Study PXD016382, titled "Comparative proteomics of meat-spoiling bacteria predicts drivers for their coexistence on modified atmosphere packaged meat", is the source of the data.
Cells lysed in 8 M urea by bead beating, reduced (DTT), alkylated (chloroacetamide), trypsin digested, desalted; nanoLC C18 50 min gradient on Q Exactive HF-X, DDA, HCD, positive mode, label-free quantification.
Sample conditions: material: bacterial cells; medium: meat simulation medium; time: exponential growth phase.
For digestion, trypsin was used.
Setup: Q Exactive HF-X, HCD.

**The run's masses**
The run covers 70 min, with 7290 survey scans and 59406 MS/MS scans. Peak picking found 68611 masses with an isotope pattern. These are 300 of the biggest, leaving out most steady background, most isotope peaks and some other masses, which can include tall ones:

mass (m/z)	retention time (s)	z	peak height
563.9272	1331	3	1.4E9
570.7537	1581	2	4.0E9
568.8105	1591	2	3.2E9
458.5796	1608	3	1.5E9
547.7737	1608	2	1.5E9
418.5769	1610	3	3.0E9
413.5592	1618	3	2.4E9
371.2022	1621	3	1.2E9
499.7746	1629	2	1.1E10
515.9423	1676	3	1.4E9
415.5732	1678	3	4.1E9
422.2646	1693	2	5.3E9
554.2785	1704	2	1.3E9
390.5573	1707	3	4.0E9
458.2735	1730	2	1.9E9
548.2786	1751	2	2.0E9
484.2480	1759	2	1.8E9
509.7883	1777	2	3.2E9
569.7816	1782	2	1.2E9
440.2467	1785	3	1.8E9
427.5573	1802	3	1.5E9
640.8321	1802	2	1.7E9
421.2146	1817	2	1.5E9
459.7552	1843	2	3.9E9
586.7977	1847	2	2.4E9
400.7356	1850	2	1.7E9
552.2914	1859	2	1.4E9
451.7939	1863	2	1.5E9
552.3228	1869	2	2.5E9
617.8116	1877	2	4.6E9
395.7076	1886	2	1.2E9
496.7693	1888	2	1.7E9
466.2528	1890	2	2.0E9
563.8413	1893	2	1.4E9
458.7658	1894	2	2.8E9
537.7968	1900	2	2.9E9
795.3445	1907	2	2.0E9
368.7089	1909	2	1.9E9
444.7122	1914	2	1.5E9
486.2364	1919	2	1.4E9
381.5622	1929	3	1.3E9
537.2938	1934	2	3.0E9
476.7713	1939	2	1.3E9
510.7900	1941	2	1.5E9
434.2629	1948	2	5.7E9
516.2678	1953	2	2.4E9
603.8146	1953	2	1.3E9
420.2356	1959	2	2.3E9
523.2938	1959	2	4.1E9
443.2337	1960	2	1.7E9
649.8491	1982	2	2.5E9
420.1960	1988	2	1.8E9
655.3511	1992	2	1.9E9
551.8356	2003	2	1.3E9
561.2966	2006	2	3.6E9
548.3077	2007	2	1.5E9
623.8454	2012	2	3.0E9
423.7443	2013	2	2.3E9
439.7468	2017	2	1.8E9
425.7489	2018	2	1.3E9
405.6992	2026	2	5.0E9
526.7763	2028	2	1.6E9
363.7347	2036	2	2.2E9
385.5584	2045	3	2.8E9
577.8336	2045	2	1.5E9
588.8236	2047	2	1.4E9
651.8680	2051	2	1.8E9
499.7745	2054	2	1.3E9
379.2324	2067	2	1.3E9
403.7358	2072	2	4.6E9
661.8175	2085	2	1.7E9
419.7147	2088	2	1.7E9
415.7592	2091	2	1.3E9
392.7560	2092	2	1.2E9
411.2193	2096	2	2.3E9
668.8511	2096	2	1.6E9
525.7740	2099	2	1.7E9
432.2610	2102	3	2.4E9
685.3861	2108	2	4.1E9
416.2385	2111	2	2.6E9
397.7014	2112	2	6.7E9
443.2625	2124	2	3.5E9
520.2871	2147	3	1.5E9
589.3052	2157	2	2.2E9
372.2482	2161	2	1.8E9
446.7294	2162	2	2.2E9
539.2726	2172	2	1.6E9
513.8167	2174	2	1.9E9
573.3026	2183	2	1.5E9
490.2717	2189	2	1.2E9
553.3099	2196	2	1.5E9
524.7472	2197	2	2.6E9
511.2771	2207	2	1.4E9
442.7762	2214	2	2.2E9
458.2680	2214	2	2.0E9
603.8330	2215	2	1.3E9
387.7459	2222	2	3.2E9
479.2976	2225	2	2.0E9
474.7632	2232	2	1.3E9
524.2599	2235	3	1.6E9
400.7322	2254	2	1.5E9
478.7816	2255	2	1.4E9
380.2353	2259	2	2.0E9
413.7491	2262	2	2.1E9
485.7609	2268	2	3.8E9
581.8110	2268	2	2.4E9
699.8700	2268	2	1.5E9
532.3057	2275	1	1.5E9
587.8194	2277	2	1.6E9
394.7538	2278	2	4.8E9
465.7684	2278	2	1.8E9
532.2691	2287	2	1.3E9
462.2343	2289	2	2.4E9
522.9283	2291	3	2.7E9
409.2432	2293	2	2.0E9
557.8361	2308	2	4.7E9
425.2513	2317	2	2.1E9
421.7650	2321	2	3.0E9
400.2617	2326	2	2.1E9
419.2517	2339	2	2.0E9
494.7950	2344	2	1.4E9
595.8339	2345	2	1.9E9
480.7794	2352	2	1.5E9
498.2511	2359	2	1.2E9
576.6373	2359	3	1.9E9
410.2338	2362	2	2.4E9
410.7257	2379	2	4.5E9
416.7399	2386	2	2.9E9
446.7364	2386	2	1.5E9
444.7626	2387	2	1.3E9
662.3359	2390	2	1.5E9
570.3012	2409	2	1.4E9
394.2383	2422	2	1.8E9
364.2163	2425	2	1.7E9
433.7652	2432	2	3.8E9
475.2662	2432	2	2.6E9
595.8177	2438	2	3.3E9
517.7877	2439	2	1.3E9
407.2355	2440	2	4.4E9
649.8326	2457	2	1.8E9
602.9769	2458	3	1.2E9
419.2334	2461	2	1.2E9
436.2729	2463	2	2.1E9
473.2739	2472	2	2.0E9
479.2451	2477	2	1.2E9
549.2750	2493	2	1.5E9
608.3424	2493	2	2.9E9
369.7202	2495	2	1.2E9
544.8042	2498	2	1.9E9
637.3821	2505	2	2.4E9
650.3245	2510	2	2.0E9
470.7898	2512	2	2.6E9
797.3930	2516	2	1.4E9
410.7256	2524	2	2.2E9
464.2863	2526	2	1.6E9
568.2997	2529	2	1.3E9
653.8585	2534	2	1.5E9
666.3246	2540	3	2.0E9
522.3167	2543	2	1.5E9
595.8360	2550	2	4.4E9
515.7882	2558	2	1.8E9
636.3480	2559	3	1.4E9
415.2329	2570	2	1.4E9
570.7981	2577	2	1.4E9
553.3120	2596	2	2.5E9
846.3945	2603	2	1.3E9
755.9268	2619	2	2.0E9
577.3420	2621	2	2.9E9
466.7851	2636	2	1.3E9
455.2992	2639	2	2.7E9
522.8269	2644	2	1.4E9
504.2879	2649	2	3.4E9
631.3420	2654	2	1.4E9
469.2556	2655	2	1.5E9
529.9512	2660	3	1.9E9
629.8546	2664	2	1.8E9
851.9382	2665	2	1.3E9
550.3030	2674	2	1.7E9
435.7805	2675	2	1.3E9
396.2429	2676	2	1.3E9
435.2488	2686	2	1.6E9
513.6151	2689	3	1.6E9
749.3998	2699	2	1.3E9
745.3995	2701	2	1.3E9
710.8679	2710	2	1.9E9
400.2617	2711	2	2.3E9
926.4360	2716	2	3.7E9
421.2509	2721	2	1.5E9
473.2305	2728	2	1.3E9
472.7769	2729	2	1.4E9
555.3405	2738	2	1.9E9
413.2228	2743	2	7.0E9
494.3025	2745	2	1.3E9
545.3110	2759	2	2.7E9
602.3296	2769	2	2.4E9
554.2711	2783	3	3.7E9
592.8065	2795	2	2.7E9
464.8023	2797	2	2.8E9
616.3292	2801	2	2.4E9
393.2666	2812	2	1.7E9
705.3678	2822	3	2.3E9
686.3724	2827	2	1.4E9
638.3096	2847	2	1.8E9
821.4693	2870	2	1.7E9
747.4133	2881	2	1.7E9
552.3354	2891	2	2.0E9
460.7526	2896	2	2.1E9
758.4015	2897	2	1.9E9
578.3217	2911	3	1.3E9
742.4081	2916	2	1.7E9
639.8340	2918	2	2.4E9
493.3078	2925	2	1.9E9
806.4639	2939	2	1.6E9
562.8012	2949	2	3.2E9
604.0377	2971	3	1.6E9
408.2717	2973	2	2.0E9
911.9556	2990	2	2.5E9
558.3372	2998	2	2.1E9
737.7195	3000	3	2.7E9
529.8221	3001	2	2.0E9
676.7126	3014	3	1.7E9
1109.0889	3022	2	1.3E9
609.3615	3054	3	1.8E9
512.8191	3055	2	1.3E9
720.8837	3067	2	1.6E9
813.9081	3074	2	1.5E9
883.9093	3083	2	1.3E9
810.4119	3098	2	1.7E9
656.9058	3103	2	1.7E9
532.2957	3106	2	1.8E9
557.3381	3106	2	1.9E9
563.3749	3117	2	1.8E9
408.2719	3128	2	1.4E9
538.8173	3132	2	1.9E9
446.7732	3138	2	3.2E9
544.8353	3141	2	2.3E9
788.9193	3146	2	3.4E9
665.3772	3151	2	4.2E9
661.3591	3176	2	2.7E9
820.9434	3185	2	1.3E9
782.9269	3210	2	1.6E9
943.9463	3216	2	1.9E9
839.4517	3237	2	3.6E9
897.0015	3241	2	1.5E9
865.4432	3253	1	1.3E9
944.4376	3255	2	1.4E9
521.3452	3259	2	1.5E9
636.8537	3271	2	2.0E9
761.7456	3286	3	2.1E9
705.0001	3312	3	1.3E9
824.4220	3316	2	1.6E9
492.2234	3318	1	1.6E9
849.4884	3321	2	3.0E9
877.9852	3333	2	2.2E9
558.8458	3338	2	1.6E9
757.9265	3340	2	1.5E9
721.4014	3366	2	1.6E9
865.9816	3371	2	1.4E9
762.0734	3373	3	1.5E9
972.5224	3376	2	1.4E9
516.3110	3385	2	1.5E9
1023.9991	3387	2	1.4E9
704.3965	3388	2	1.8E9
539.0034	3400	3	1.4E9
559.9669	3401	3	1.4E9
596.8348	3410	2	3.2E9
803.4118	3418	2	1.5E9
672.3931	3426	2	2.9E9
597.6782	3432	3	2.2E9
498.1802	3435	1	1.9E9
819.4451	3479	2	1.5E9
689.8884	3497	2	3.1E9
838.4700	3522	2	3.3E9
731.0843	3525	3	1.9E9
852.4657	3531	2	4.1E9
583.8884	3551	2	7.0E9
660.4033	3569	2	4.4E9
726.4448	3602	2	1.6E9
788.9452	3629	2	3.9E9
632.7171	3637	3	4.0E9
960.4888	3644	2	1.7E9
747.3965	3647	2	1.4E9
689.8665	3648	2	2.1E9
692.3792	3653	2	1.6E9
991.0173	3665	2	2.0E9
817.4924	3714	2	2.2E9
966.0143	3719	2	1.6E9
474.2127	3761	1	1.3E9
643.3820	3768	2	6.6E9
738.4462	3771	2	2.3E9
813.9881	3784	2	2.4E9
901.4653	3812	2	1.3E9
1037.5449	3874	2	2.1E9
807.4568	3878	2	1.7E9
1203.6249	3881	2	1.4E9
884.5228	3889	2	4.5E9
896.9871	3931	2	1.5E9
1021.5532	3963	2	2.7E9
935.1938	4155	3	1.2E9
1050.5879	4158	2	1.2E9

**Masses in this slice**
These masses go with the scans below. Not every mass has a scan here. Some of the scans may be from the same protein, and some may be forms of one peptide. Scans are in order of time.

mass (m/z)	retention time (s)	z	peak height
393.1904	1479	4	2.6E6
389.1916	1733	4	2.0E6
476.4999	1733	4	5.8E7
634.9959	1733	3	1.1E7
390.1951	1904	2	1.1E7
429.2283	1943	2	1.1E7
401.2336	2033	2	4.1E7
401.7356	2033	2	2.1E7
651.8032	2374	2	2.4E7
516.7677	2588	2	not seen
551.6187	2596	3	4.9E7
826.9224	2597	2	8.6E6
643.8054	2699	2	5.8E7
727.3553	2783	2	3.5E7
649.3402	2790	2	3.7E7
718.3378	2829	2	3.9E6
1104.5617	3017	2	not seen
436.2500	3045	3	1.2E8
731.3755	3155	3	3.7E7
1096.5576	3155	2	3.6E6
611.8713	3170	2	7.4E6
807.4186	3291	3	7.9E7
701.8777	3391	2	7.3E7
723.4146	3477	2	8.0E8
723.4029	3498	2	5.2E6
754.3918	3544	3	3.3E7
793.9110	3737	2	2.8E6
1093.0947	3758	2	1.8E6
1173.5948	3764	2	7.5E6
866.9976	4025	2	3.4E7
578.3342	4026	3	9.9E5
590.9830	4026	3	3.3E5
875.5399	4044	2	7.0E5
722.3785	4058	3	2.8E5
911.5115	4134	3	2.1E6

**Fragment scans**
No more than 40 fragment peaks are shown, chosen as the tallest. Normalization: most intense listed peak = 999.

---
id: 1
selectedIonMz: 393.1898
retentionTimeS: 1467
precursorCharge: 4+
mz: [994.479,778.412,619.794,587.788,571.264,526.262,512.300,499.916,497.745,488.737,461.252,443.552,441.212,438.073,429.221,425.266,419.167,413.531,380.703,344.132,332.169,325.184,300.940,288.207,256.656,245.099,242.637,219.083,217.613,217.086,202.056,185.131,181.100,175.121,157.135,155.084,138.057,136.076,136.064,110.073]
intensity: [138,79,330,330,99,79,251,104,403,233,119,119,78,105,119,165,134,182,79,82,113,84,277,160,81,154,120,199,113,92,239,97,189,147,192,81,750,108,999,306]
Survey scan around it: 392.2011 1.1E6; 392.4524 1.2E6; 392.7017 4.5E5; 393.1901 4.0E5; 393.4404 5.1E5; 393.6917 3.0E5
Sequence: LAM(ox)PM(ox)SEEHSHLR
Estimated probability: 0.99
Source protein: Phenylalanine--tRNA ligase beta subunit (pheT, A0A1D2L887)
Marked peaks: [(110.073, "imm. H"), (157.135, "a2+"), (175.121, "y1+"), (185.131, "b2+"), (217.086, "internal SE"), (219.083, "internal AM(ox)"), (245.099, "internal M(ox)P"), (256.656, "y4++"), (288.207, "y2+"), (325.184, "y5++"), (332.169, "b3+"), (380.703, "y6-H2O++"), (413.531, "y10+++"), (425.266, "y3+"), (429.221, "b4+"), (488.737, "y8-H2O++"), (497.745, "y8++"), (512.300, "y4+"), (571.264, "y9++"), (587.788, "y10-CH4SO++"), (619.794, "y10++"), (778.412, "y6+"), (994.479, "y8+")]

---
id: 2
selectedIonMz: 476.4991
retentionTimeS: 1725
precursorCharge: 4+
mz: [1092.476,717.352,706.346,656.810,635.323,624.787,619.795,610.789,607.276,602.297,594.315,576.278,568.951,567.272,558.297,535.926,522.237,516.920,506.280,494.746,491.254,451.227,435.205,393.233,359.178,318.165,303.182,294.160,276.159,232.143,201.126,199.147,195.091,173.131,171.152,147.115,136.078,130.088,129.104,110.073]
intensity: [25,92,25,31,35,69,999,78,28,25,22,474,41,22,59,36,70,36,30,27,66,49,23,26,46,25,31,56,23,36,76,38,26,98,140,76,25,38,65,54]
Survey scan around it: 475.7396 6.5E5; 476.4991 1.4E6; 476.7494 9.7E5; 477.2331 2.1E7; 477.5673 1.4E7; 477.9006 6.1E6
Sequence: VVVGHVVTC(cam)EQHPNAEK
Estimated probability: 0.99
Source protein: Phenylalanine--tRNA ligase beta subunit (pheT, A0A1D2L887)
Marked peaks: [(110.073, "imm. H"), (129.104, "y1-H2O+"), (130.088, "y1-NH3+"), (147.115, "y1+"), (171.152, "a2+"), (199.147, "b2+"), (276.159, "y2+"), (516.920, "y13+++"), (535.926, "y14+++"), (558.297, "y5+"), (568.951, "y15+++"), (607.276, "y10++"), (656.810, "y11++"), (706.346, "y12++")]

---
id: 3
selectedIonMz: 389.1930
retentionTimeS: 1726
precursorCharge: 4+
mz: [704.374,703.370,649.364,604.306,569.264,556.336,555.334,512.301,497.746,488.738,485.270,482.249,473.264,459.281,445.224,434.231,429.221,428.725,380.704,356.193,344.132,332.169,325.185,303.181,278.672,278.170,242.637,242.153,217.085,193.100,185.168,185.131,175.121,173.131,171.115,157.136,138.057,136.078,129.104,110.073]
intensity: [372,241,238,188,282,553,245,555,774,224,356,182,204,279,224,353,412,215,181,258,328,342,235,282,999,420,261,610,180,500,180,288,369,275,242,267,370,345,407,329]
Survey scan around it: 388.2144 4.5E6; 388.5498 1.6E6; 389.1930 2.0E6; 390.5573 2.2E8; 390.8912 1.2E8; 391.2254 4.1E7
Compared with scan 1, this peptide measures about 15.99 Da lighter. Recurring here: scan 1's b2+, b3+, b4+, y1+, y4+, y5++ and y8++.
Sequence: LAM(ox)PMSEEHSHLR
Estimated probability: 0.75
Alternatives: LAMPM(ox)SEEHSHLR, probability 0.25
Too few site-determining ions to place the modification firmly.
Source protein: Phenylalanine--tRNA ligase beta subunit (pheT, A0A1D2L887)
Marked peaks for the first candidate: [(110.073, "imm. H"), (157.136, "a2+"), (175.121, "y1+"), (185.131, "b2+"), (325.185, "y5++"), (332.169, "b3+"), (380.704, "y6-H2O++"), (429.221, "b4+"), (445.224, "y7-H2O++"), (488.738, "y8-H2O++"), (497.746, "y8++"), (512.301, "y4+"), (649.364, "y5+")]

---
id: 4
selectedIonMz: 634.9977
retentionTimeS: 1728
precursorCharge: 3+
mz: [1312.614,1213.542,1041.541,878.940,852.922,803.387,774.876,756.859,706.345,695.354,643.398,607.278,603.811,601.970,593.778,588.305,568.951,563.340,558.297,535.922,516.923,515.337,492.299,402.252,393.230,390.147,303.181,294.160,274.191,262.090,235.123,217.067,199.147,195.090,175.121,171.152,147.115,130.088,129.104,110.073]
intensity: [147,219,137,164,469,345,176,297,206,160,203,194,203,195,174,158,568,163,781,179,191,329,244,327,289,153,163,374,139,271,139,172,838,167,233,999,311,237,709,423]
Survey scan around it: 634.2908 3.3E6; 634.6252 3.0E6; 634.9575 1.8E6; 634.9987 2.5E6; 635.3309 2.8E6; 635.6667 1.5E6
Same neutral mass as scan 2, at another charge and at about the same time. The peaks in common include scan 2's b2+, y1+, y5+, y10++, y12++ and y15+++.
Sequence: VVVGHVVTC(cam)EQHPNAEK
Estimated probability: 0.99
Source protein: Phenylalanine--tRNA ligase beta subunit (pheT, A0A1D2L887)
Marked peaks: [(110.073, "imm. H"), (129.104, "y1-H2O+"), (130.088, "y1-NH3+"), (147.115, "y1+"), (171.152, "a2+"), (195.090, "internal GH"), (199.147, "b2+"), (235.123, "internal HP"), (294.160, "internal VGH"), (393.230, "internal VVGH"), (492.299, "b5+"), (558.297, "y5+"), (568.951, "y15+++"), (601.970, "y16+++"), (607.278, "y10++"), (695.354, "y6+"), (706.345, "y12++"), (774.876, "y13++"), (803.387, "y14++"), (852.922, "y15++"), (878.940, "b16++"), (1213.542, "y10+"), (1312.614, "y11+")]
Further peaks fit a co-eluting peptide: M(ox)NQPHEEM(ox)NDQLQVR/3 at m/z 634.29, with y1+ 175.121, b2+ 262.090, y2+ 274.191, b3+ 390.147, y3+ 402.252, y4+ 515.337, y5+ 643.398

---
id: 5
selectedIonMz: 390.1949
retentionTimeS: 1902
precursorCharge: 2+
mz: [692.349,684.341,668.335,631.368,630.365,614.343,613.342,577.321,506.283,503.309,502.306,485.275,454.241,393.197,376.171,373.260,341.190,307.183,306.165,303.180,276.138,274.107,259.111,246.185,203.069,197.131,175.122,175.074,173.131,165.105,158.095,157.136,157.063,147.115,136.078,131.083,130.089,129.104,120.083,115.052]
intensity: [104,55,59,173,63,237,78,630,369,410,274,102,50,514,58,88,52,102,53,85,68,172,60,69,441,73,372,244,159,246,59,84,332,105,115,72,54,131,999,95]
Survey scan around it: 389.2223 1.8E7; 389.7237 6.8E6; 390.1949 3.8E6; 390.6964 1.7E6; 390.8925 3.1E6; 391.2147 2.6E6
Sequence: SDALSMR
Estimated probability: 0.99
Source protein: Phenylalanine--tRNA ligase beta subunit (pheT, A0A1D2L887)
Marked peaks: [(158.095, "y1-NH3+"), (175.074, "a2+"), (175.122, "y1+"), (203.069, "b2+"), (274.107, "b3+"), (306.165, "y2+"), (376.171, "y3-NH3+"), (393.197, "y3+"), (506.283, "y4+"), (577.321, "y5+"), (692.349, "y6+")]

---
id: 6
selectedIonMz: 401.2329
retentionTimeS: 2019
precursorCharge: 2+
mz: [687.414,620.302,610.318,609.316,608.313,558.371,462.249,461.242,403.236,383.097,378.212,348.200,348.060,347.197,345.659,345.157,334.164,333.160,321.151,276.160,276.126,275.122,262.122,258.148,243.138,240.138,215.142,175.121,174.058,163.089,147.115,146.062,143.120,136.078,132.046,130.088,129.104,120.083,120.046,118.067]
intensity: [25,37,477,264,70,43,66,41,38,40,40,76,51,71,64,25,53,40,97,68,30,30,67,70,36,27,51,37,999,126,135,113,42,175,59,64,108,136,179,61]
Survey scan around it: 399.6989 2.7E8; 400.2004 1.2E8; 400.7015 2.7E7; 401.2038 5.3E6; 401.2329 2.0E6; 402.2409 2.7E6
Sequence: ENAGGLLK
Estimated probability: 0.35
Source protein: Phenylalanine--tRNA ligase beta subunit (pheT, A0A1D2L887), if the peptide is right
Marked peaks: [(130.088, "y1-NH3+"), (147.115, "y1+"), (558.371, "y6+")]

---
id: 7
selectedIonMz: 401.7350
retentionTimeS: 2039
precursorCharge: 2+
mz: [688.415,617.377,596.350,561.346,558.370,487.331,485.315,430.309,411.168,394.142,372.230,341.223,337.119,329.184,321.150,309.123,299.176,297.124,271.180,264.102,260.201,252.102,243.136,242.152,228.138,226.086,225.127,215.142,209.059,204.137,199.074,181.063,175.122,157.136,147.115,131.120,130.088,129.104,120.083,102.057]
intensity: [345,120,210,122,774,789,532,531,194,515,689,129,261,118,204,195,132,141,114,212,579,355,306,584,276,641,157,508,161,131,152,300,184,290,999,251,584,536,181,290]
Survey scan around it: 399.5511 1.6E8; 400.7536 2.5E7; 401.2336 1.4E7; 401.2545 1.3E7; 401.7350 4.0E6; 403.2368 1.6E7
Sequence: ENAGGLLK picked at isotope +1
Estimated probability: 0.99
Source protein: Phenylalanine--tRNA ligase beta subunit (pheT, A0A1D2L887)
Marked peaks: [(102.057, "a1+"), (129.104, "y1-H2O+"), (130.088, "y1-NH3+"), (147.115, "y1+"), (226.086, "b2-H2O+"), (228.138, "internal GGL"), (260.201, "y2+"), (297.124, "b3-H2O+"), (299.176, "internal AGGL"), (341.223, "internal GGLL"), (411.168, "b5-H2O+"), (430.309, "y4+"), (487.331, "y5+"), (558.370, "y6+")]

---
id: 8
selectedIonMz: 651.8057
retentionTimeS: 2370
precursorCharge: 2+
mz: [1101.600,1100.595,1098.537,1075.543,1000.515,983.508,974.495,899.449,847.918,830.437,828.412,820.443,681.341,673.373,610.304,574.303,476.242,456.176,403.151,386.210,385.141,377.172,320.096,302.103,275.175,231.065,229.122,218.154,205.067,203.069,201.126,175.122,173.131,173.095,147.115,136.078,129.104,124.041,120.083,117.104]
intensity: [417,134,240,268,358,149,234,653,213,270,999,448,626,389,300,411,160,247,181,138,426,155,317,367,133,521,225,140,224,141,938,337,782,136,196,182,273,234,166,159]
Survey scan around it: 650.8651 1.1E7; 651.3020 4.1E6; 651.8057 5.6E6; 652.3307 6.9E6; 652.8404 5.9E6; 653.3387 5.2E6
Sequence: GM(ox)DYFVAEQAR
Estimated probability: 0.95
Source protein: Phenylalanine--tRNA ligase beta subunit (pheT, A0A1D2L887)
Marked peaks: [(120.083, "imm. F"), (136.078, "imm. Y"), (175.122, "y1+"), (205.067, "b2+"), (320.096, "b3+"), (574.303, "y5+"), (673.373, "y6+"), (820.443, "y7+"), (983.508, "y8+"), (1098.537, "y9+")]
Further peaks fit a co-eluting peptide: DDATAFANSAYR/2 at m/z 651.29, with b2+ 231.065, b3+ 302.103, b4+ 403.151, y5+ 610.304, y6+ 681.341, y7+ 828.412, y8+ 899.449

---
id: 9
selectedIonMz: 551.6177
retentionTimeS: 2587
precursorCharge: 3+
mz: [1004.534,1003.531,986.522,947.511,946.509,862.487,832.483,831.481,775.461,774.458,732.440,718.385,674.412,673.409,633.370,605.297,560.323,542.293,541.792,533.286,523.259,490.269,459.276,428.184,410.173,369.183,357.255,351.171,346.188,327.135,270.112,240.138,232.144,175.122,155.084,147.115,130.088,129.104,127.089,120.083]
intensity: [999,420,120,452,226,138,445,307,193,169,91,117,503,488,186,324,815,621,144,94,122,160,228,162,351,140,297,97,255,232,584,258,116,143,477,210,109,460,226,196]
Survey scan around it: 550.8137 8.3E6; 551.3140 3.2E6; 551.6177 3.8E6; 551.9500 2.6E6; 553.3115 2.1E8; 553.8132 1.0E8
Sequence: AKADEAFTTLDSVER
Estimated probability: 0.90
Source protein: Phenylalanine--tRNA ligase beta subunit (pheT, A0A1D2L887)
Marked peaks: [(120.083, "imm. F"), (127.089, "b3-H2O++"), (175.122, "y1+"), (351.171, "y6-NH3++"), (369.183, "b4-NH3+"), (490.269, "y4+"), (605.297, "y5+"), (718.385, "y6+")]

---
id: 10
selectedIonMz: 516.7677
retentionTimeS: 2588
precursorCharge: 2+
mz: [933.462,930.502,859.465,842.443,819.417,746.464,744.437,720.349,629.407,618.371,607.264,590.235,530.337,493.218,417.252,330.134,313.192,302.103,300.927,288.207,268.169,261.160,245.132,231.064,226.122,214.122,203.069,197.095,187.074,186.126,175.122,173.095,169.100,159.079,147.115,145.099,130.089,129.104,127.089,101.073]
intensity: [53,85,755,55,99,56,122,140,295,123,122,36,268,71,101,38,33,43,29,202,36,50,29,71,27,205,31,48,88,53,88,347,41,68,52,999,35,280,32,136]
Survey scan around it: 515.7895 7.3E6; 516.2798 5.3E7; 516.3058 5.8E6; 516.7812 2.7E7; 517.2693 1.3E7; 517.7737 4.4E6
Sequence: VNKSMYYK
Estimated probability: 0.35
Alternatives: VNGQC(cam)DVLK, probability 0.15
More than one sequence is compatible with the scan.
Source protein: Tyrosine-type recombinase/integrase (RAK27_09865, A0AAW9K6S5, Carnobacterium maltaromaticum), if the peptide is right
Marked peaks for the first candidate: [(130.089, "y1-NH3+"), (147.115, "y1+"), (186.126, "a2+"), (197.095, "b2-NH3+"), (214.122, "b2+"), (819.417, "y6+"), (933.462, "y7+")]

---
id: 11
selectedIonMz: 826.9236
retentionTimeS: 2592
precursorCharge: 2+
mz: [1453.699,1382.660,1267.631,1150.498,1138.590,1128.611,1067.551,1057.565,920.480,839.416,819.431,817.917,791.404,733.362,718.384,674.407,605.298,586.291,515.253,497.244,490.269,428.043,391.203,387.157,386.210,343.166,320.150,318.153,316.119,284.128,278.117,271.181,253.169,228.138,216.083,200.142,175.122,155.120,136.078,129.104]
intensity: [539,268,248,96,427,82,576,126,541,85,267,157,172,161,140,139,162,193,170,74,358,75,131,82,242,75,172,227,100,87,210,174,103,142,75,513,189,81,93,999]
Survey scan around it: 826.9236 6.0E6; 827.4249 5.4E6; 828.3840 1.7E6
The same neutral mass as scan 9, at another charge and at about the same time. Shared peaks include scan 9's y1+, y4+, y5+ and y6+.
Sequence: AKADEAFTTLDSVER
Estimated probability: 0.99
Source protein: Phenylalanine--tRNA ligase beta subunit (pheT, A0A1D2L887)
Marked peaks: [(175.122, "y1+"), (200.142, "b2+"), (253.169, "b3-H2O+"), (271.181, "b3+"), (316.119, "internal ADE"), (386.210, "b4+"), (387.157, "internal ADEA"), (490.269, "y4+"), (497.244, "b5-H2O+"), (515.253, "b5+"), (586.291, "b6+"), (605.298, "y5+"), (718.384, "y6+"), (733.362, "b7+"), (791.404, "y14++"), (817.917, "parent-H2O++"), (819.431, "y7+"), (920.480, "y8+"), (1067.551, "y9+"), (1138.590, "y10+"), (1267.631, "y11+"), (1382.660, "y12+"), (1453.699, "y13+")]

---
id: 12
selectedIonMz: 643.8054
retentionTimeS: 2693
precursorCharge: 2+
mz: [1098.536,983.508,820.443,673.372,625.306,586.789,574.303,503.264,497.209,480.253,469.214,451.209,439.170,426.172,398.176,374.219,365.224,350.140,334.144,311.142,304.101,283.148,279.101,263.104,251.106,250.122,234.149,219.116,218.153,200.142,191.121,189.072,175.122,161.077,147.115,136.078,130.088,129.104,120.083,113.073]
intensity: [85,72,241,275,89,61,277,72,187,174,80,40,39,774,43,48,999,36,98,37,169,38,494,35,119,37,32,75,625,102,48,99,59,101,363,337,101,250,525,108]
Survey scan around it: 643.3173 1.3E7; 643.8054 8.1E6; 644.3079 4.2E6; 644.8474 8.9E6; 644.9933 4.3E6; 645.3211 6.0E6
Compared with scan 8, the neutral mass is about 16.00 Da lighter. The peaks in common include scan 8's y1+, y5+, y6+, y7+, y8+ and y9+. Shifted by that mass: that scan's b2+ to 189.072, b3+ to 304.101.
Sequence: GMDYFVAEQAR
Estimated probability: 0.99
Source protein: Phenylalanine--tRNA ligase beta subunit (pheT, A0A1D2L887)
Marked peaks: [(120.083, "imm. F"), (136.078, "imm. Y"), (161.077, "a2+"), (175.122, "y1+"), (189.072, "b2+"), (304.101, "b3+"), (374.219, "y3+"), (426.172, "internal DYF"), (503.264, "y4+"), (574.303, "y5+"), (673.372, "y6+"), (820.443, "y7+"), (983.508, "y8+"), (1098.536, "y9+")]

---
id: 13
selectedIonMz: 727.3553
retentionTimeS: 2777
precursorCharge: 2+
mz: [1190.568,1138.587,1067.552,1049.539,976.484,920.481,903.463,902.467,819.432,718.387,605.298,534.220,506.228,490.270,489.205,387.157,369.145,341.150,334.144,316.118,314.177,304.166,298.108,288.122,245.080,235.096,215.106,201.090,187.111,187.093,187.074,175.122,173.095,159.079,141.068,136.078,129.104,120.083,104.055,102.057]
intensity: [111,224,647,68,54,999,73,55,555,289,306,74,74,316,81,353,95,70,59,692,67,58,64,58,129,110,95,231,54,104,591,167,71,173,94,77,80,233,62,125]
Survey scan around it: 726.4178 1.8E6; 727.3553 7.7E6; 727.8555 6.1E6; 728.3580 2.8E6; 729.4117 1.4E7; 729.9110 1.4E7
Relative to scan 9, this peptide measures about 199.14 Da lighter. The peaks in common include that scan's y1+, y4+, y5+ and y6+.
Sequence: ADEAFTTLDSVER
Estimated probability: 0.99
Source protein: Phenylalanine--tRNA ligase beta subunit (pheT, A0A1D2L887)
Marked peaks: [(102.057, "imm. E"), (120.083, "imm. F"), (159.079, "a2+"), (173.095, "internal EA-CO"), (175.122, "y1+"), (187.074, "b2+"), (187.111, "internal SV"), (201.090, "internal EA"), (245.080, "internal DE"), (288.122, "a3+"), (298.108, "b3-H2O+"), (304.166, "y2+"), (316.118, "b3+"), (369.145, "b4-H2O+"), (387.157, "b4+"), (490.270, "y4+"), (605.298, "y5+"), (718.387, "y6+"), (819.432, "y7+"), (902.467, "y8-H2O+"), (920.481, "y8+"), (1049.539, "y9-H2O+"), (1067.552, "y9+"), (1138.587, "y10+")]

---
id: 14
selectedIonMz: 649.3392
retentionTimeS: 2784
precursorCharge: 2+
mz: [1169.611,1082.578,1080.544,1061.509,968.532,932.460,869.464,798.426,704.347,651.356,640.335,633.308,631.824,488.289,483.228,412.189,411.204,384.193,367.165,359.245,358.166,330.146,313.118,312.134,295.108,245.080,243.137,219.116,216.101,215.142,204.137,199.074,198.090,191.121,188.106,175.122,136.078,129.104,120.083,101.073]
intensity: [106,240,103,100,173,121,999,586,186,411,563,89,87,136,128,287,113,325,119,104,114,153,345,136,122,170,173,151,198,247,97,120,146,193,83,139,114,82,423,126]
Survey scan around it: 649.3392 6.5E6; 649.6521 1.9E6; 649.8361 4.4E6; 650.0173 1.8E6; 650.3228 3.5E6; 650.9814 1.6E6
Sequence: QSNVAFYEIAR
Estimated probability: 0.99
Source protein: Phenylalanine--tRNA ligase beta subunit (pheT, A0A1D2L887)
Marked peaks: [(101.073, "a1+"), (120.083, "imm. F"), (136.078, "imm. Y"), (175.122, "y1+"), (188.106, "a2+"), (191.121, "internal AF-CO"), (198.090, "b2-H2O+"), (199.074, "b2-NH3+"), (215.142, "internal EI-CO"), (216.101, "b2+"), (219.116, "internal AF"), (243.137, "internal EI"), (312.134, "b3-H2O+"), (313.118, "b3-NH3+"), (330.146, "b3+"), (359.245, "y3+"), (411.204, "b4-H2O+"), (412.189, "b4-NH3+"), (483.228, "b5-NH3+"), (488.289, "y4+"), (640.335, "parent-H2O++"), (651.356, "y5+"), (798.426, "y6+"), (869.464, "y7+"), (968.532, "y8+"), (1082.578, "y9+"), (1169.611, "y10+")]

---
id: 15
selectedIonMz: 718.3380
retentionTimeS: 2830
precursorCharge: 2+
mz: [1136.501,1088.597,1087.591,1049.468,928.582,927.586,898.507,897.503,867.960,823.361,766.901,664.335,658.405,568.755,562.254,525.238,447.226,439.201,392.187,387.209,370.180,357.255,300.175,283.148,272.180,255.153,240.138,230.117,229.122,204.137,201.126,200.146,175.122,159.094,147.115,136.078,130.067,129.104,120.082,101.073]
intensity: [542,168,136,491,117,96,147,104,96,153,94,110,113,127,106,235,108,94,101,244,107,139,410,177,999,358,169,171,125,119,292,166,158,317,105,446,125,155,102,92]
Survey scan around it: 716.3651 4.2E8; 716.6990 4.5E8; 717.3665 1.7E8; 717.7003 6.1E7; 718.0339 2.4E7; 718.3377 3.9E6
Sequence: WLSPENFDNEGK
Estimated probability: 0.99
Source protein: Putative acyl-CoA N-acetyltransferase (BTBSAS_160013, A0A2X0R0E4)
Marked peaks: [(120.082, "imm. F"), (129.104, "y1-H2O+"), (147.115, "y1+"), (159.094, "imm. W"), (201.126, "internal LS"), (204.137, "y2+"), (272.180, "a2+"), (300.175, "b2+"), (387.209, "b3+"), (447.226, "y4+"), (525.238, "y9++"), (562.254, "y5+"), (568.755, "y10++"), (1049.468, "y9+"), (1136.501, "y10+")]

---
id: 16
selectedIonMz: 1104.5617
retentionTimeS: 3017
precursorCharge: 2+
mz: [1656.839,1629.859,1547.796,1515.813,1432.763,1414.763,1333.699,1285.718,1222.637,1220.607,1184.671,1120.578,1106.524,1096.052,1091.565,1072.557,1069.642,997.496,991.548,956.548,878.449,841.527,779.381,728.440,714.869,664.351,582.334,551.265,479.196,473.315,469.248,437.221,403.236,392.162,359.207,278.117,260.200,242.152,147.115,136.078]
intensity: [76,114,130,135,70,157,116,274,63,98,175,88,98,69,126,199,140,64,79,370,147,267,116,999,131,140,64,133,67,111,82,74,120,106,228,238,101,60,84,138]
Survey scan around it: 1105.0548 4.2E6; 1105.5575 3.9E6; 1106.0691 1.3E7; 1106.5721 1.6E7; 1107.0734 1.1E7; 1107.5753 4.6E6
Sequence: LQFETTHEGNVFM(ox)VTVPSR
Estimated probability: 0.60
Source protein: Phenylalanine--tRNA ligase beta subunit (pheT, A0A1D2L887), if the peptide is right
Marked peaks: [(242.152, "b2+"), (359.207, "y3+"), (1222.637, "y11+")]

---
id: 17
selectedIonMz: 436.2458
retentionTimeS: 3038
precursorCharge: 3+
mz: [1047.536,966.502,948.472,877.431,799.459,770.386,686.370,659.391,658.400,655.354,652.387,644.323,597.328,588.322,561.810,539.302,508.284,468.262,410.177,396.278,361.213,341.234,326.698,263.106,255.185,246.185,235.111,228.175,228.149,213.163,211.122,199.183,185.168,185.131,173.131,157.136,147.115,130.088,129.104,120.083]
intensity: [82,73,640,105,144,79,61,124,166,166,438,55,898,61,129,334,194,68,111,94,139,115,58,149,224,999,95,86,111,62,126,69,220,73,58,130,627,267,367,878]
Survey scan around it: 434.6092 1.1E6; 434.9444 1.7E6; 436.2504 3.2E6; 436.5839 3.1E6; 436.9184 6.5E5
Sequence: IARPVDFFDVK
Estimated probability: 0.90
Source protein: Phenylalanine--tRNA ligase beta subunit (pheT, A0A1D2L887)
Marked peaks: [(120.083, "imm. F"), (129.104, "y1-H2O+"), (130.088, "y1-NH3+"), (147.115, "y1+"), (157.136, "a2+"), (185.131, "b2+"), (228.149, "internal AR"), (228.175, "y2-H2O+"), (235.111, "internal DF-CO"), (246.185, "y2+"), (263.106, "internal DF"), (326.698, "b6++"), (341.234, "b3+"), (361.213, "y3+"), (410.177, "internal DFF"), (468.262, "internal RPVD"), (508.284, "y4+"), (561.810, "y9++"), (588.322, "y10-H2O++"), (597.328, "y10++"), (652.387, "b6+"), (655.354, "y5+"), (770.386, "y6+"), (799.459, "b7+"), (966.502, "y8+")]

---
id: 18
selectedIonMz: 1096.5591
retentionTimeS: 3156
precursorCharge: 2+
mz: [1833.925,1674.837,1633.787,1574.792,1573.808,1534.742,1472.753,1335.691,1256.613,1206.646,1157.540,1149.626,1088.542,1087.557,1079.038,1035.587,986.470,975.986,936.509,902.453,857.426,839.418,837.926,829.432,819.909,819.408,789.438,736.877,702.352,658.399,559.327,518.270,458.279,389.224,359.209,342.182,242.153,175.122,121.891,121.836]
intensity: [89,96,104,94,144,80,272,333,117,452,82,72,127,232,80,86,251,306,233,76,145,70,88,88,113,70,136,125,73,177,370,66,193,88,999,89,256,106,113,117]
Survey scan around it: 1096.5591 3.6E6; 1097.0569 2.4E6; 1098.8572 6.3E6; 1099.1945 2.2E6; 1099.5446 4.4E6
Sequence: LQFETTHEGNVFMVTVPSR
Estimated probability: 0.99
Source protein: Phenylalanine--tRNA ligase beta subunit (pheT, A0A1D2L887)
Marked peaks: [(175.122, "y1+"), (242.153, "b2+"), (342.182, "y3-NH3+"), (359.209, "y3+"), (389.224, "b3+"), (458.279, "y4+"), (518.270, "b4+"), (559.327, "y5+"), (658.399, "y6+"), (702.352, "b6-H2O+"), (736.877, "y13++"), (789.438, "y7+"), (829.432, "a7+"), (837.926, "y15++"), (839.418, "b7-H2O+"), (857.426, "b7+"), (902.453, "y16++"), (936.509, "y8+"), (975.986, "y17++"), (986.470, "b8+"), (1035.587, "y9+"), (1087.557, "parent-H2O++"), (1149.626, "y10+"), (1157.540, "b10+"), (1206.646, "y11+"), (1256.613, "b11+"), (1335.691, "y12+"), (1472.753, "y13+"), (1573.808, "y14+"), (1633.787, "b14+"), (1674.837, "y15+"), (1833.925, "b16+")]

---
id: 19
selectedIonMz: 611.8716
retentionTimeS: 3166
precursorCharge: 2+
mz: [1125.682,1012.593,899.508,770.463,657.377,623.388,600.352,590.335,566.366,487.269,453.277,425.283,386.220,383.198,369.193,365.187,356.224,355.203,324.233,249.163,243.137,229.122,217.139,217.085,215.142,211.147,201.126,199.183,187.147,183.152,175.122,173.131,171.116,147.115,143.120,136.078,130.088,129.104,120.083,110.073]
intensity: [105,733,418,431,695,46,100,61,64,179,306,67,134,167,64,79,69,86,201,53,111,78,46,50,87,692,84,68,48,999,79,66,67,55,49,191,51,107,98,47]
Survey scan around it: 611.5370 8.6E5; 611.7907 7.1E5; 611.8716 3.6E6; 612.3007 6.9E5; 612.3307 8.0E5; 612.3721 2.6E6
Sequence: PILELGITPNR
Estimated probability: 0.99
Source protein: Phenylalanine--tRNA ligase beta subunit (pheT, A0A1D2L887)
Marked peaks: [(143.120, "internal LG-CO"), (171.116, "internal LG"), (175.122, "y1+"), (183.152, "a2+"), (187.147, "internal IT-CO"), (211.147, "b2+"), (215.142, "internal IT"), (243.137, "internal LE"), (324.233, "b3+"), (356.224, "internal ILE"), (369.193, "y3-NH3+"), (386.220, "y3+"), (425.283, "a4+"), (453.277, "b4+"), (487.269, "y4+"), (566.366, "b5+"), (600.352, "y5+"), (623.388, "b6+"), (657.377, "y6+"), (770.463, "y7+"), (899.508, "y8+"), (1012.593, "y9+"), (1125.682, "y10+")]

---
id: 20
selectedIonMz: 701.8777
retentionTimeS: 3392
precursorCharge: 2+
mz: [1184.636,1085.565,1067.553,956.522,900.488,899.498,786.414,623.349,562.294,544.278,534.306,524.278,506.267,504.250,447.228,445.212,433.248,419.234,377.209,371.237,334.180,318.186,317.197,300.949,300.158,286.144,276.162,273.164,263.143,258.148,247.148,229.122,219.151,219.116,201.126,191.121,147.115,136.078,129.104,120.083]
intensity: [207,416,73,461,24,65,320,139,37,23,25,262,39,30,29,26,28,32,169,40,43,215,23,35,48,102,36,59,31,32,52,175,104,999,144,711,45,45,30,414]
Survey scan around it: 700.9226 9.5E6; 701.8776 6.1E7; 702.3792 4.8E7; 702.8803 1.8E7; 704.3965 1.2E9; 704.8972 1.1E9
Sequence: AFVEGIYVFTEK
Estimated probability: 0.99
Source protein: Phenylalanine--tRNA ligase beta subunit (pheT, A0A1D2L887)
Marked peaks: [(120.083, "imm. F"), (129.104, "y1-H2O+"), (136.078, "imm. Y"), (147.115, "y1+"), (191.121, "a2+"), (201.126, "internal VE-CO"), (219.116, "b2+"), (219.151, "internal FV-CO"), (229.122, "internal VE"), (247.148, "internal FV"), (258.148, "y2-H2O+"), (263.143, "internal YV"), (276.162, "y2+"), (286.144, "internal VEG"), (300.158, "internal EGI"), (318.186, "b3+"), (334.180, "internal GIY"), (377.209, "y3+"), (419.234, "a4+"), (433.248, "internal GIYV"), (447.228, "b4+"), (504.250, "b5+"), (506.267, "y4-H2O+"), (524.278, "y4+"), (623.349, "y5+"), (786.414, "y6+"), (899.498, "y7+"), (956.522, "y8+"), (1067.553, "y9-H2O+"), (1085.565, "y9+"), (1184.636, "y10+")]

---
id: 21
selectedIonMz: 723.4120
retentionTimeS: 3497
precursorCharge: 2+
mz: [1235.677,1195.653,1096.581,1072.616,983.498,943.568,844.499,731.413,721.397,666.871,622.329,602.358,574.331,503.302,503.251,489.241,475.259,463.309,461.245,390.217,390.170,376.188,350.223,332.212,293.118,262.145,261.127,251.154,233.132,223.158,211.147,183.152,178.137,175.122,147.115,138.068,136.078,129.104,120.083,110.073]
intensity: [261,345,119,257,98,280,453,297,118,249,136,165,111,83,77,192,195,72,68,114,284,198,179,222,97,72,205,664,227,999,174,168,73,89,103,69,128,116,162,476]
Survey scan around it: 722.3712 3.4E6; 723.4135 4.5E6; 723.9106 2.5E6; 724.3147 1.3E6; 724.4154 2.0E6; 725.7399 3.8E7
Sequence: HIVLFDVFVNDK
Estimated probability: 0.90
Source protein: Phenylalanine--tRNA ligase beta subunit (pheT, A0A1D2L887)
Marked peaks: [(110.073, "imm. H"), (120.083, "imm. F"), (129.104, "y1-H2O+"), (147.115, "y1+"), (223.158, "a2+"), (251.154, "b2+"), (262.145, "y2+"), (332.212, "b3-H2O+"), (350.223, "b3+"), (376.188, "y3+"), (461.245, "internal DVFV"), (463.309, "b4+"), (475.259, "y4+"), (622.329, "y5+"), (721.397, "y6+"), (983.498, "y8+"), (1096.581, "y9+"), (1195.653, "y10+")]

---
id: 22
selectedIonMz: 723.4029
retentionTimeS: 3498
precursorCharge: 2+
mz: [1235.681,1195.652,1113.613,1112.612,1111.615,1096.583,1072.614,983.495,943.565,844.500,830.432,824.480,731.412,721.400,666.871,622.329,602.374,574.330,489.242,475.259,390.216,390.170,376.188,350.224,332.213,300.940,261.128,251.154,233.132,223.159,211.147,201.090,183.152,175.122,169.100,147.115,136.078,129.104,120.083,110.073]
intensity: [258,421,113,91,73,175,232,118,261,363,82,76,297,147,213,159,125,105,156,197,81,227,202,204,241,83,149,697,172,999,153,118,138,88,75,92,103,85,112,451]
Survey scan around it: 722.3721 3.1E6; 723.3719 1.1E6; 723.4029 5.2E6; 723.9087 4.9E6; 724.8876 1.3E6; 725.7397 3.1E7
The same precursor as scan 21 and at about the same time. Shared peaks include that scan's y1+, y3+, y4+, y5+, y6+, y8+, y9+ and y10+.
Sequence: HIVLFDVFVNDK
Estimated probability: 0.99
Source protein: Phenylalanine--tRNA ligase beta subunit (pheT, A0A1D2L887)
Marked peaks: [(110.073, "imm. H"), (120.083, "imm. F"), (129.104, "y1-H2O+"), (147.115, "y1+"), (223.159, "a2+"), (251.154, "b2+"), (332.213, "b3-H2O+"), (350.224, "b3+"), (376.188, "y3+"), (475.259, "y4+"), (622.329, "y5+"), (721.400, "y6+"), (824.480, "b7+"), (983.495, "y8+"), (1096.583, "y9+"), (1195.652, "y10+")]
Further peaks fit a co-eluting peptide: IPYEVLEVISQR/2 at m/z 723.41, with y1+ 175.122, b2+ 211.147, y3+ 390.216, y5+ 602.374, y6+ 731.412, y7+ 844.500, y8+ 943.565, y9+ 1072.614, y10+ 1235.681

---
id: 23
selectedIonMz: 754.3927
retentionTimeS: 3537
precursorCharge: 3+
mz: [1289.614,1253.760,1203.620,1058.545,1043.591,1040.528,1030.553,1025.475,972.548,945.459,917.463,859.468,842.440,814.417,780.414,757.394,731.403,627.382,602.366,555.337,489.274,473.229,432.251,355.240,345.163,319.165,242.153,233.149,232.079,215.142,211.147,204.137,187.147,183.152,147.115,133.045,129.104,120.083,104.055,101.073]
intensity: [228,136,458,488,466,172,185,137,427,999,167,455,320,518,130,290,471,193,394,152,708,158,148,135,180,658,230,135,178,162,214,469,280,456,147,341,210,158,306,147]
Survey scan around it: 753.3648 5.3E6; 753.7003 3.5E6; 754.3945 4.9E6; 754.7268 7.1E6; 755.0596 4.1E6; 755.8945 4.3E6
Sequence: LRGEVSN(deam)GMIC(cam)ALQELGIDGK
Estimated probability: 0.98
Source protein: Phenylalanine--tRNA ligase beta subunit (pheT, A0A1D2L887)
Marked peaks: [(101.073, "imm. Q"), (104.055, "imm. M"), (129.104, "y1-H2O+"), (133.045, "imm. C(cam)"), (147.115, "y1+"), (204.137, "y2+"), (232.079, "internal C(cam)A"), (242.153, "internal LQ"), (319.165, "y3+"), (345.163, "internal IC(cam)A"), (432.251, "y4+"), (473.229, "b9++"), (489.274, "y5+"), (555.337, "b5+"), (731.403, "y7+"), (757.394, "b7+"), (814.417, "b8+"), (842.440, "y8-NH3+"), (859.468, "y8+"), (917.463, "a9+"), (945.459, "b9+"), (972.548, "y9+"), (1030.553, "a10+"), (1040.528, "b10-H2O+"), (1043.591, "y10+"), (1058.545, "b10+"), (1203.620, "y11+"), (1289.614, "b12+")]

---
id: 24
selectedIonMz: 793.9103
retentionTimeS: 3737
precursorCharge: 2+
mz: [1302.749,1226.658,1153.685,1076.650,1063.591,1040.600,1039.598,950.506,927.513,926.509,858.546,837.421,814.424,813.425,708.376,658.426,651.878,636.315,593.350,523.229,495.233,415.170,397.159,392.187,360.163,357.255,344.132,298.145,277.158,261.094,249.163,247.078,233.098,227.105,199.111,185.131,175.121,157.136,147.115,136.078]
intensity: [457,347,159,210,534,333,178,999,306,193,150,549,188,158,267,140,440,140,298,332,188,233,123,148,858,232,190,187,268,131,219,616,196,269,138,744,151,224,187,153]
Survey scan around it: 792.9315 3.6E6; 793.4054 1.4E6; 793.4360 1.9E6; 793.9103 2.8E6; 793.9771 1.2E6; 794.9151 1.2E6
Sequence: MDIYIIEDSIAFR picked at isotope +1
Estimated probability: 0.99
Source protein: DNA-binding response regulator (CNY62_09160, A0A1D2KXN5)
Marked peaks: [(136.078, "imm. Y"), (157.136, "internal IA-CO"), (175.121, "y1+"), (185.131, "internal IA"), (247.078, "b2+"), (249.163, "internal IY-CO"), (277.158, "internal IY"), (360.163, "b3+"), (392.187, "internal DIY"), (495.233, "a4+"), (523.229, "b4+"), (593.350, "y5+"), (636.315, "b5+"), (708.376, "y6+"), (837.421, "y7+"), (950.506, "y8+"), (1063.591, "y9+"), (1226.658, "y10+")]

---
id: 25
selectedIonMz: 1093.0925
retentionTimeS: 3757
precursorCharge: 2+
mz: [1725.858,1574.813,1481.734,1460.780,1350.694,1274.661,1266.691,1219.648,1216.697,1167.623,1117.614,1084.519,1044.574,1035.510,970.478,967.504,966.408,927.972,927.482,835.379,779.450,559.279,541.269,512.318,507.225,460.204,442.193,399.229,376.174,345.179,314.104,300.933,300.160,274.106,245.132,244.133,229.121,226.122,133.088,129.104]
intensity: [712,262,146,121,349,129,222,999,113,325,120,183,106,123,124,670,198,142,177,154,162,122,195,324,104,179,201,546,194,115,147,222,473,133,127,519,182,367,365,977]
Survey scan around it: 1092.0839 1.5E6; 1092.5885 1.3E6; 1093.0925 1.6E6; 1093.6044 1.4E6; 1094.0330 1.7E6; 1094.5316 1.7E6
Sequence: DIAVLVNN(deam)EVTNATLEDIIK
Estimated probability: 0.80
Alternatives: DIAVLVN(deam)NEVTNATLEDIIK, probability 0.05
Too few site-determining ions to place the modification firmly.
Source protein: Phenylalanine--tRNA ligase beta subunit (pheT, A0A1D2L887)
Marked peaks for the first candidate: [(129.104, "y1-H2O+"), (229.121, "b2+"), (300.160, "b3+"), (399.229, "b4+"), (512.318, "b5+"), (1117.614, "y10+"), (1216.697, "y11+"), (1460.780, "y13+"), (1574.813, "y14+")]

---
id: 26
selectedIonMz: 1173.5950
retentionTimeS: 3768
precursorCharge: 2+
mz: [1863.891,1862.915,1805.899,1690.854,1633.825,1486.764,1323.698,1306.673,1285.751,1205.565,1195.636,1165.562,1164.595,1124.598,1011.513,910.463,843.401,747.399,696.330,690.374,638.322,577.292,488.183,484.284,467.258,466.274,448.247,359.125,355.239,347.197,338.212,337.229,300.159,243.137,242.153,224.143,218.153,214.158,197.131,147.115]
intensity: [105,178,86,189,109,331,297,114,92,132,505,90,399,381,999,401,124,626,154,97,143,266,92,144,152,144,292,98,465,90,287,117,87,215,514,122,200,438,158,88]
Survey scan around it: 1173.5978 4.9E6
Sequence: QLLEGN(deam)GFYQAITYGLETEAK
Estimated probability: 0.98
Source protein: Phenylalanine--tRNA ligase beta subunit (pheT, A0A1D2L887)
Marked peaks: [(147.115, "y1+"), (214.158, "a2+"), (218.153, "y2+"), (224.143, "b2-H2O+"), (242.153, "b2+"), (243.137, "internal LE"), (300.159, "internal LEG"), (337.229, "b3-H2O+"), (338.212, "b3-NH3+"), (347.197, "y3+"), (355.239, "b3+"), (359.125, "internal EGN(deam)G"), (448.247, "y4+"), (466.274, "b4-H2O+"), (467.258, "b4-NH3+"), (484.284, "b4+"), (577.292, "y5+"), (638.322, "b6-H2O+"), (690.374, "y6+"), (696.330, "b7-NH3+"), (747.399, "y7+"), (843.401, "b8-NH3+"), (910.463, "y8+"), (1011.513, "y9+"), (1124.598, "y10+"), (1164.595, "parent-H2O++"), (1195.636, "y11+"), (1205.565, "b11-NH3+"), (1306.673, "y12-NH3+"), (1323.698, "y12+"), (1486.764, "y13+"), (1633.825, "y14+"), (1690.854, "y15+"), (1805.899, "y16+"), (1862.915, "y17+")]

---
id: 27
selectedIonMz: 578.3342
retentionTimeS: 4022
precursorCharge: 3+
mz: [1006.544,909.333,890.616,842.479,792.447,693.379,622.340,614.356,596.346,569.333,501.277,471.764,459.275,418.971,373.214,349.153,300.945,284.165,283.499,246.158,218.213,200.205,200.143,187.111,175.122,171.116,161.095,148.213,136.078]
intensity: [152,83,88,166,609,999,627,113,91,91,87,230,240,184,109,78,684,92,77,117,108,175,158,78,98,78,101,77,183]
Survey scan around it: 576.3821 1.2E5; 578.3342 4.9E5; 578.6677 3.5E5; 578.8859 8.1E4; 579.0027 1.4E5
Sequence: TSLAAGLLDVVAYNVAR
Estimated probability: 0.99
Source protein: Phenylalanine--tRNA ligase beta subunit (pheT, A0A1D2L887)
Marked peaks: [(136.078, "imm. Y"), (161.095, "a2+"), (171.116, "internal GL"), (175.122, "y1+"), (246.158, "y2+"), (284.165, "b3-H2O+"), (373.214, "b4+"), (459.275, "y4+"), (501.277, "b6+"), (596.346, "b7-H2O+"), (614.356, "b7+"), (622.340, "y5+"), (693.379, "y6+"), (792.447, "y7+"), (842.479, "b9+"), (1006.544, "y9+")]

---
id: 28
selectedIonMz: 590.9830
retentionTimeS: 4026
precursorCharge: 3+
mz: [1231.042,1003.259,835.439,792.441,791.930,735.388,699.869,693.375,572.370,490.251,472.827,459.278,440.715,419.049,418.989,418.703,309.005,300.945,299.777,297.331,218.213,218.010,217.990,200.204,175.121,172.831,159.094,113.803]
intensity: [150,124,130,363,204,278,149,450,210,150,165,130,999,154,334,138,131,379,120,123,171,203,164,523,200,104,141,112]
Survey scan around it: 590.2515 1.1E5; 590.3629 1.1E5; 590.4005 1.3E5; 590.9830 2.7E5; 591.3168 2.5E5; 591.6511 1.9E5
Sequence: TSLAAGLLDVVAYNVAR, carrying a calcium ion in place of two protons (+37.947 Da) at an undetermined site
Estimated probability: 0.40
Source protein: Phenylalanine--tRNA ligase beta subunit (pheT, A0A1D2L887), if the peptide is right
Marked peaks: [(175.121, "y1+"), (459.278, "y4+"), (693.375, "y6+"), (699.869, "y13++"), (735.388, "y14++"), (791.930, "y15++"), (792.441, "y7+"), (835.439, "y16++")]

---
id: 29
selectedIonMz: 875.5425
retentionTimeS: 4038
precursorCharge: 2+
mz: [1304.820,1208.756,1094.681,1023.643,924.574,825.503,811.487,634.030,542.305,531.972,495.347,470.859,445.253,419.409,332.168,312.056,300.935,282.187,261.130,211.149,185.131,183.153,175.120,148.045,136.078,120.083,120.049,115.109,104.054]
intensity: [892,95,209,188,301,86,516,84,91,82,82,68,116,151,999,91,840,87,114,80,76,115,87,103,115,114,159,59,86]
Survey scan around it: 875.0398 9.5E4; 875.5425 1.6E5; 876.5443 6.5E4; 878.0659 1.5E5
Sequence: unidentified

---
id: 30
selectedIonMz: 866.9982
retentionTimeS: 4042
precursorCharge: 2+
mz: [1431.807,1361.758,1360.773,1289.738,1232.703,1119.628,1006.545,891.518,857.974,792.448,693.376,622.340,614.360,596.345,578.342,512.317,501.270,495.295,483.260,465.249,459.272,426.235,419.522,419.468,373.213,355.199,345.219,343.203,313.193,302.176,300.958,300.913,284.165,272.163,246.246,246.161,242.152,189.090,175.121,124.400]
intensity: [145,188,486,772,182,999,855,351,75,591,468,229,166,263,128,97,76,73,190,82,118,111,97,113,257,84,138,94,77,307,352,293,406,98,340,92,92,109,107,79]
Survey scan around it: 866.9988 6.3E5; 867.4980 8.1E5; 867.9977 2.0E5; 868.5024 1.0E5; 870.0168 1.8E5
Same neutral mass as scan 27, at another charge and at about the same time. Shared peaks include scan 27's b7+, y1+, y2+, y4+, y5+, y6+, y7+ and y9+.
Sequence: TSLAAGLLDVVAYNVAR
Estimated probability: 0.99
Source protein: Phenylalanine--tRNA ligase beta subunit (pheT, A0A1D2L887)
Marked peaks: [(175.121, "y1+"), (189.090, "b2+"), (242.152, "internal AGL"), (246.161, "y2+"), (272.163, "internal SLA"), (284.165, "b3-H2O+"), (302.176, "b3+"), (313.193, "internal LAAG"), (343.203, "internal SLAA"), (345.219, "a4+"), (355.199, "b4-H2O+"), (373.213, "b4+"), (426.235, "b5-H2O+"), (459.272, "y4+"), (483.260, "b6-H2O+"), (501.270, "b6+"), (596.345, "b7-H2O+"), (614.360, "b7+"), (622.340, "y5+"), (693.376, "y6+"), (792.448, "y7+"), (891.518, "y8+"), (1006.545, "y9+"), (1119.628, "y10+"), (1232.703, "y11+"), (1289.738, "y12+"), (1360.773, "y13+"), (1431.807, "y14+")]

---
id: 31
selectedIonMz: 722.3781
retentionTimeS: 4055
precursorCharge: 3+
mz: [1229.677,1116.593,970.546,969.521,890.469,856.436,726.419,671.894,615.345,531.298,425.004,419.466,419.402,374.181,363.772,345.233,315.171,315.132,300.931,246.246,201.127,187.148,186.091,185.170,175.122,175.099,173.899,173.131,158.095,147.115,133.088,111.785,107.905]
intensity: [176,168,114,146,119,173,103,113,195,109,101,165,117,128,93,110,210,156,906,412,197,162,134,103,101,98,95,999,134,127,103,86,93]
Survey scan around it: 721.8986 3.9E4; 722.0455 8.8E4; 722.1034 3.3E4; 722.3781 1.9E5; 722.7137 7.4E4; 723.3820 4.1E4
Sequence: SINAEC(cam)FIIFLTSHADLGR picked at isotope +1
Estimated probability: 0.90
Source protein: DNA-binding response regulator (CNY62_09160, A0A1D2KXN5)
Marked peaks: [(158.095, "y1-NH3+"), (173.131, "a2+"), (175.122, "y1+"), (186.091, "internal NA"), (201.127, "b2+"), (315.132, "internal NAE"), (315.171, "b3+"), (345.233, "y3+"), (531.298, "y5+"), (615.345, "y11++"), (671.894, "y12++"), (856.436, "y8+"), (969.521, "y9+"), (1116.593, "y10+"), (1229.677, "y11+")]

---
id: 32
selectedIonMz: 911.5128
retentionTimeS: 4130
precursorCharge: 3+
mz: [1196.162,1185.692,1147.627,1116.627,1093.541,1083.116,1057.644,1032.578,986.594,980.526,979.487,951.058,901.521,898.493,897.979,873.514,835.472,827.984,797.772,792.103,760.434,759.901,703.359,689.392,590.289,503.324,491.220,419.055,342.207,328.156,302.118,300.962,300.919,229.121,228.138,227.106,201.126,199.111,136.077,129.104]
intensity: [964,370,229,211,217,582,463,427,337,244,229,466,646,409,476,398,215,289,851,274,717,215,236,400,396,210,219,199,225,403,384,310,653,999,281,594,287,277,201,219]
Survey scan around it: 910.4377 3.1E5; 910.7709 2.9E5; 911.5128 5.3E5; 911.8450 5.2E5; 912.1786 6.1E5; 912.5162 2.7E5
Sequence: LDLPETYVFELNLQALLAADKVEK
Estimated probability: 0.99
Source protein: Phenylalanine--tRNA ligase beta subunit (pheT, A0A1D2L887)
Marked peaks: [(129.104, "y1-H2O+"), (136.077, "imm. Y"), (199.111, "internal PE-CO"), (201.126, "a2+"), (227.106, "internal PE"), (228.138, "internal LN"), (229.121, "b2+"), (328.156, "internal PET"), (342.207, "b3+"), (491.220, "internal PETY"), (503.324, "y4+"), (590.289, "internal PETYV"), (689.392, "y6+"), (760.434, "y7+"), (797.772, "y21+++"), (827.984, "y15++"), (835.472, "y22+++"), (873.514, "y8+"), (901.521, "y16++"), (951.058, "y17++"), (986.594, "y9+"), (1032.578, "y18++"), (1057.644, "y10+"), (1083.116, "y19++"), (1147.627, "y20++"), (1185.692, "y11+"), (1196.162, "y21++")]

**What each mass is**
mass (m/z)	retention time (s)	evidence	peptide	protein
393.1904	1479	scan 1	LAM(ox)PM(ox)SEEHSHLR	pheT
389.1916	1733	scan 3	LAM(ox)PMSEEHSHLR (site uncertain)	pheT
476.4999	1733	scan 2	VVVGHVVTC(cam)EQHPNAEK	pheT
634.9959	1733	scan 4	VVVGHVVTC(cam)EQHPNAEK	pheT
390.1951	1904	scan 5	SDALSMR	pheT
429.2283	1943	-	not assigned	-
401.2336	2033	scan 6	ENAGGLLK (only a guess)	pheT, if the peptide is right
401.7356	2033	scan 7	ENAGGLLK picked at isotope +1	pheT
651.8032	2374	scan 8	GM(ox)DYFVAEQAR	pheT
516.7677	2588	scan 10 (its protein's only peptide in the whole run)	VNKSMYYK (only a guess)	Tyrosine-type recombinase/integrase (A0AAW9K6S5), if the peptide is right (rests on one peptide)
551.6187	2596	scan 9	AKADEAFTTLDSVER	pheT
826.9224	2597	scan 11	AKADEAFTTLDSVER	pheT
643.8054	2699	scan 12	GMDYFVAEQAR	pheT
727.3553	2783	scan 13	ADEAFTTLDSVER	pheT
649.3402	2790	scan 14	QSNVAFYEIAR	pheT
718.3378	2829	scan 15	WLSPENFDNEGK	Putative acyl-CoA N-acetyltransferase (A0A2X0R0E4)
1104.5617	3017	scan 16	LQFETTHEGNVFM(ox)VTVPSR (uncertain)	pheT, if the peptide is right
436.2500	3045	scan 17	IARPVDFFDVK	pheT
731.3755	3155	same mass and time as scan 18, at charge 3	LQFETTHEGNVFMVTVPSR	pheT
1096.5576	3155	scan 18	LQFETTHEGNVFMVTVPSR	pheT
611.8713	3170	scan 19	PILELGITPNR	pheT
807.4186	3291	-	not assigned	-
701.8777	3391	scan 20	AFVEGIYVFTEK	pheT
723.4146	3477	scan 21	HIVLFDVFVNDK	pheT
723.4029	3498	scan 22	HIVLFDVFVNDK	pheT
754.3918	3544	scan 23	LRGEVSN(deam)GMIC(cam)ALQELGIDGK	pheT
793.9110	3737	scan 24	MDIYIIEDSIAFR picked at isotope +1	DNA-binding response regulator (A0A1D2KXN5)
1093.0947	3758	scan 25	DIAVLVNN(deam)EVTNATLEDIIK (site uncertain)	pheT
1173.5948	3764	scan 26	QLLEGN(deam)GFYQAITYGLETEAK	pheT
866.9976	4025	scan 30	TSLAAGLLDVVAYNVAR	pheT
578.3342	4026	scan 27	TSLAAGLLDVVAYNVAR	pheT
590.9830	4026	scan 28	TSLAAGLLDVVAYNVAR + a calcium ion in place of two protons (+37.947 Da) (site open) (only a guess)	pheT, if the peptide is right
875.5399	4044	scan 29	not assigned	-
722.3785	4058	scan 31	SINAEC(cam)FIIFLTSHADLGR picked at isotope +1	DNA-binding response regulator (A0A1D2KXN5)
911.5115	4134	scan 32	LDLPETYVFELNLQALLAADKVEK	pheT

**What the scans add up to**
- Scans 1, 2, 3, 4, 5, 7, 8, 9, 11, 12, 13, 14, 17, 18, 19, 20, 21, 22, 23, 25, 26, 27, 30 and 32: 18 peptides of Phenylalanine--tRNA ligase beta subunit (pheT, A0A1D2L887). These scans cover residues 46-62, 111-131, 136-147, 163-180, 291-305, 373-383, 442-460, 509-529, 543-572, 574-584, 616-626, 681-704 and 718-757 of its 802 residues. Scans 6, 16 and 28 may belong here too.
- Scans 24 and 31: 2 peptides of DNA-binding response regulator (CNY62_09160, A0A1D2KXN5). These scans cover residues 1-13 and 75-93 of its 248 residues.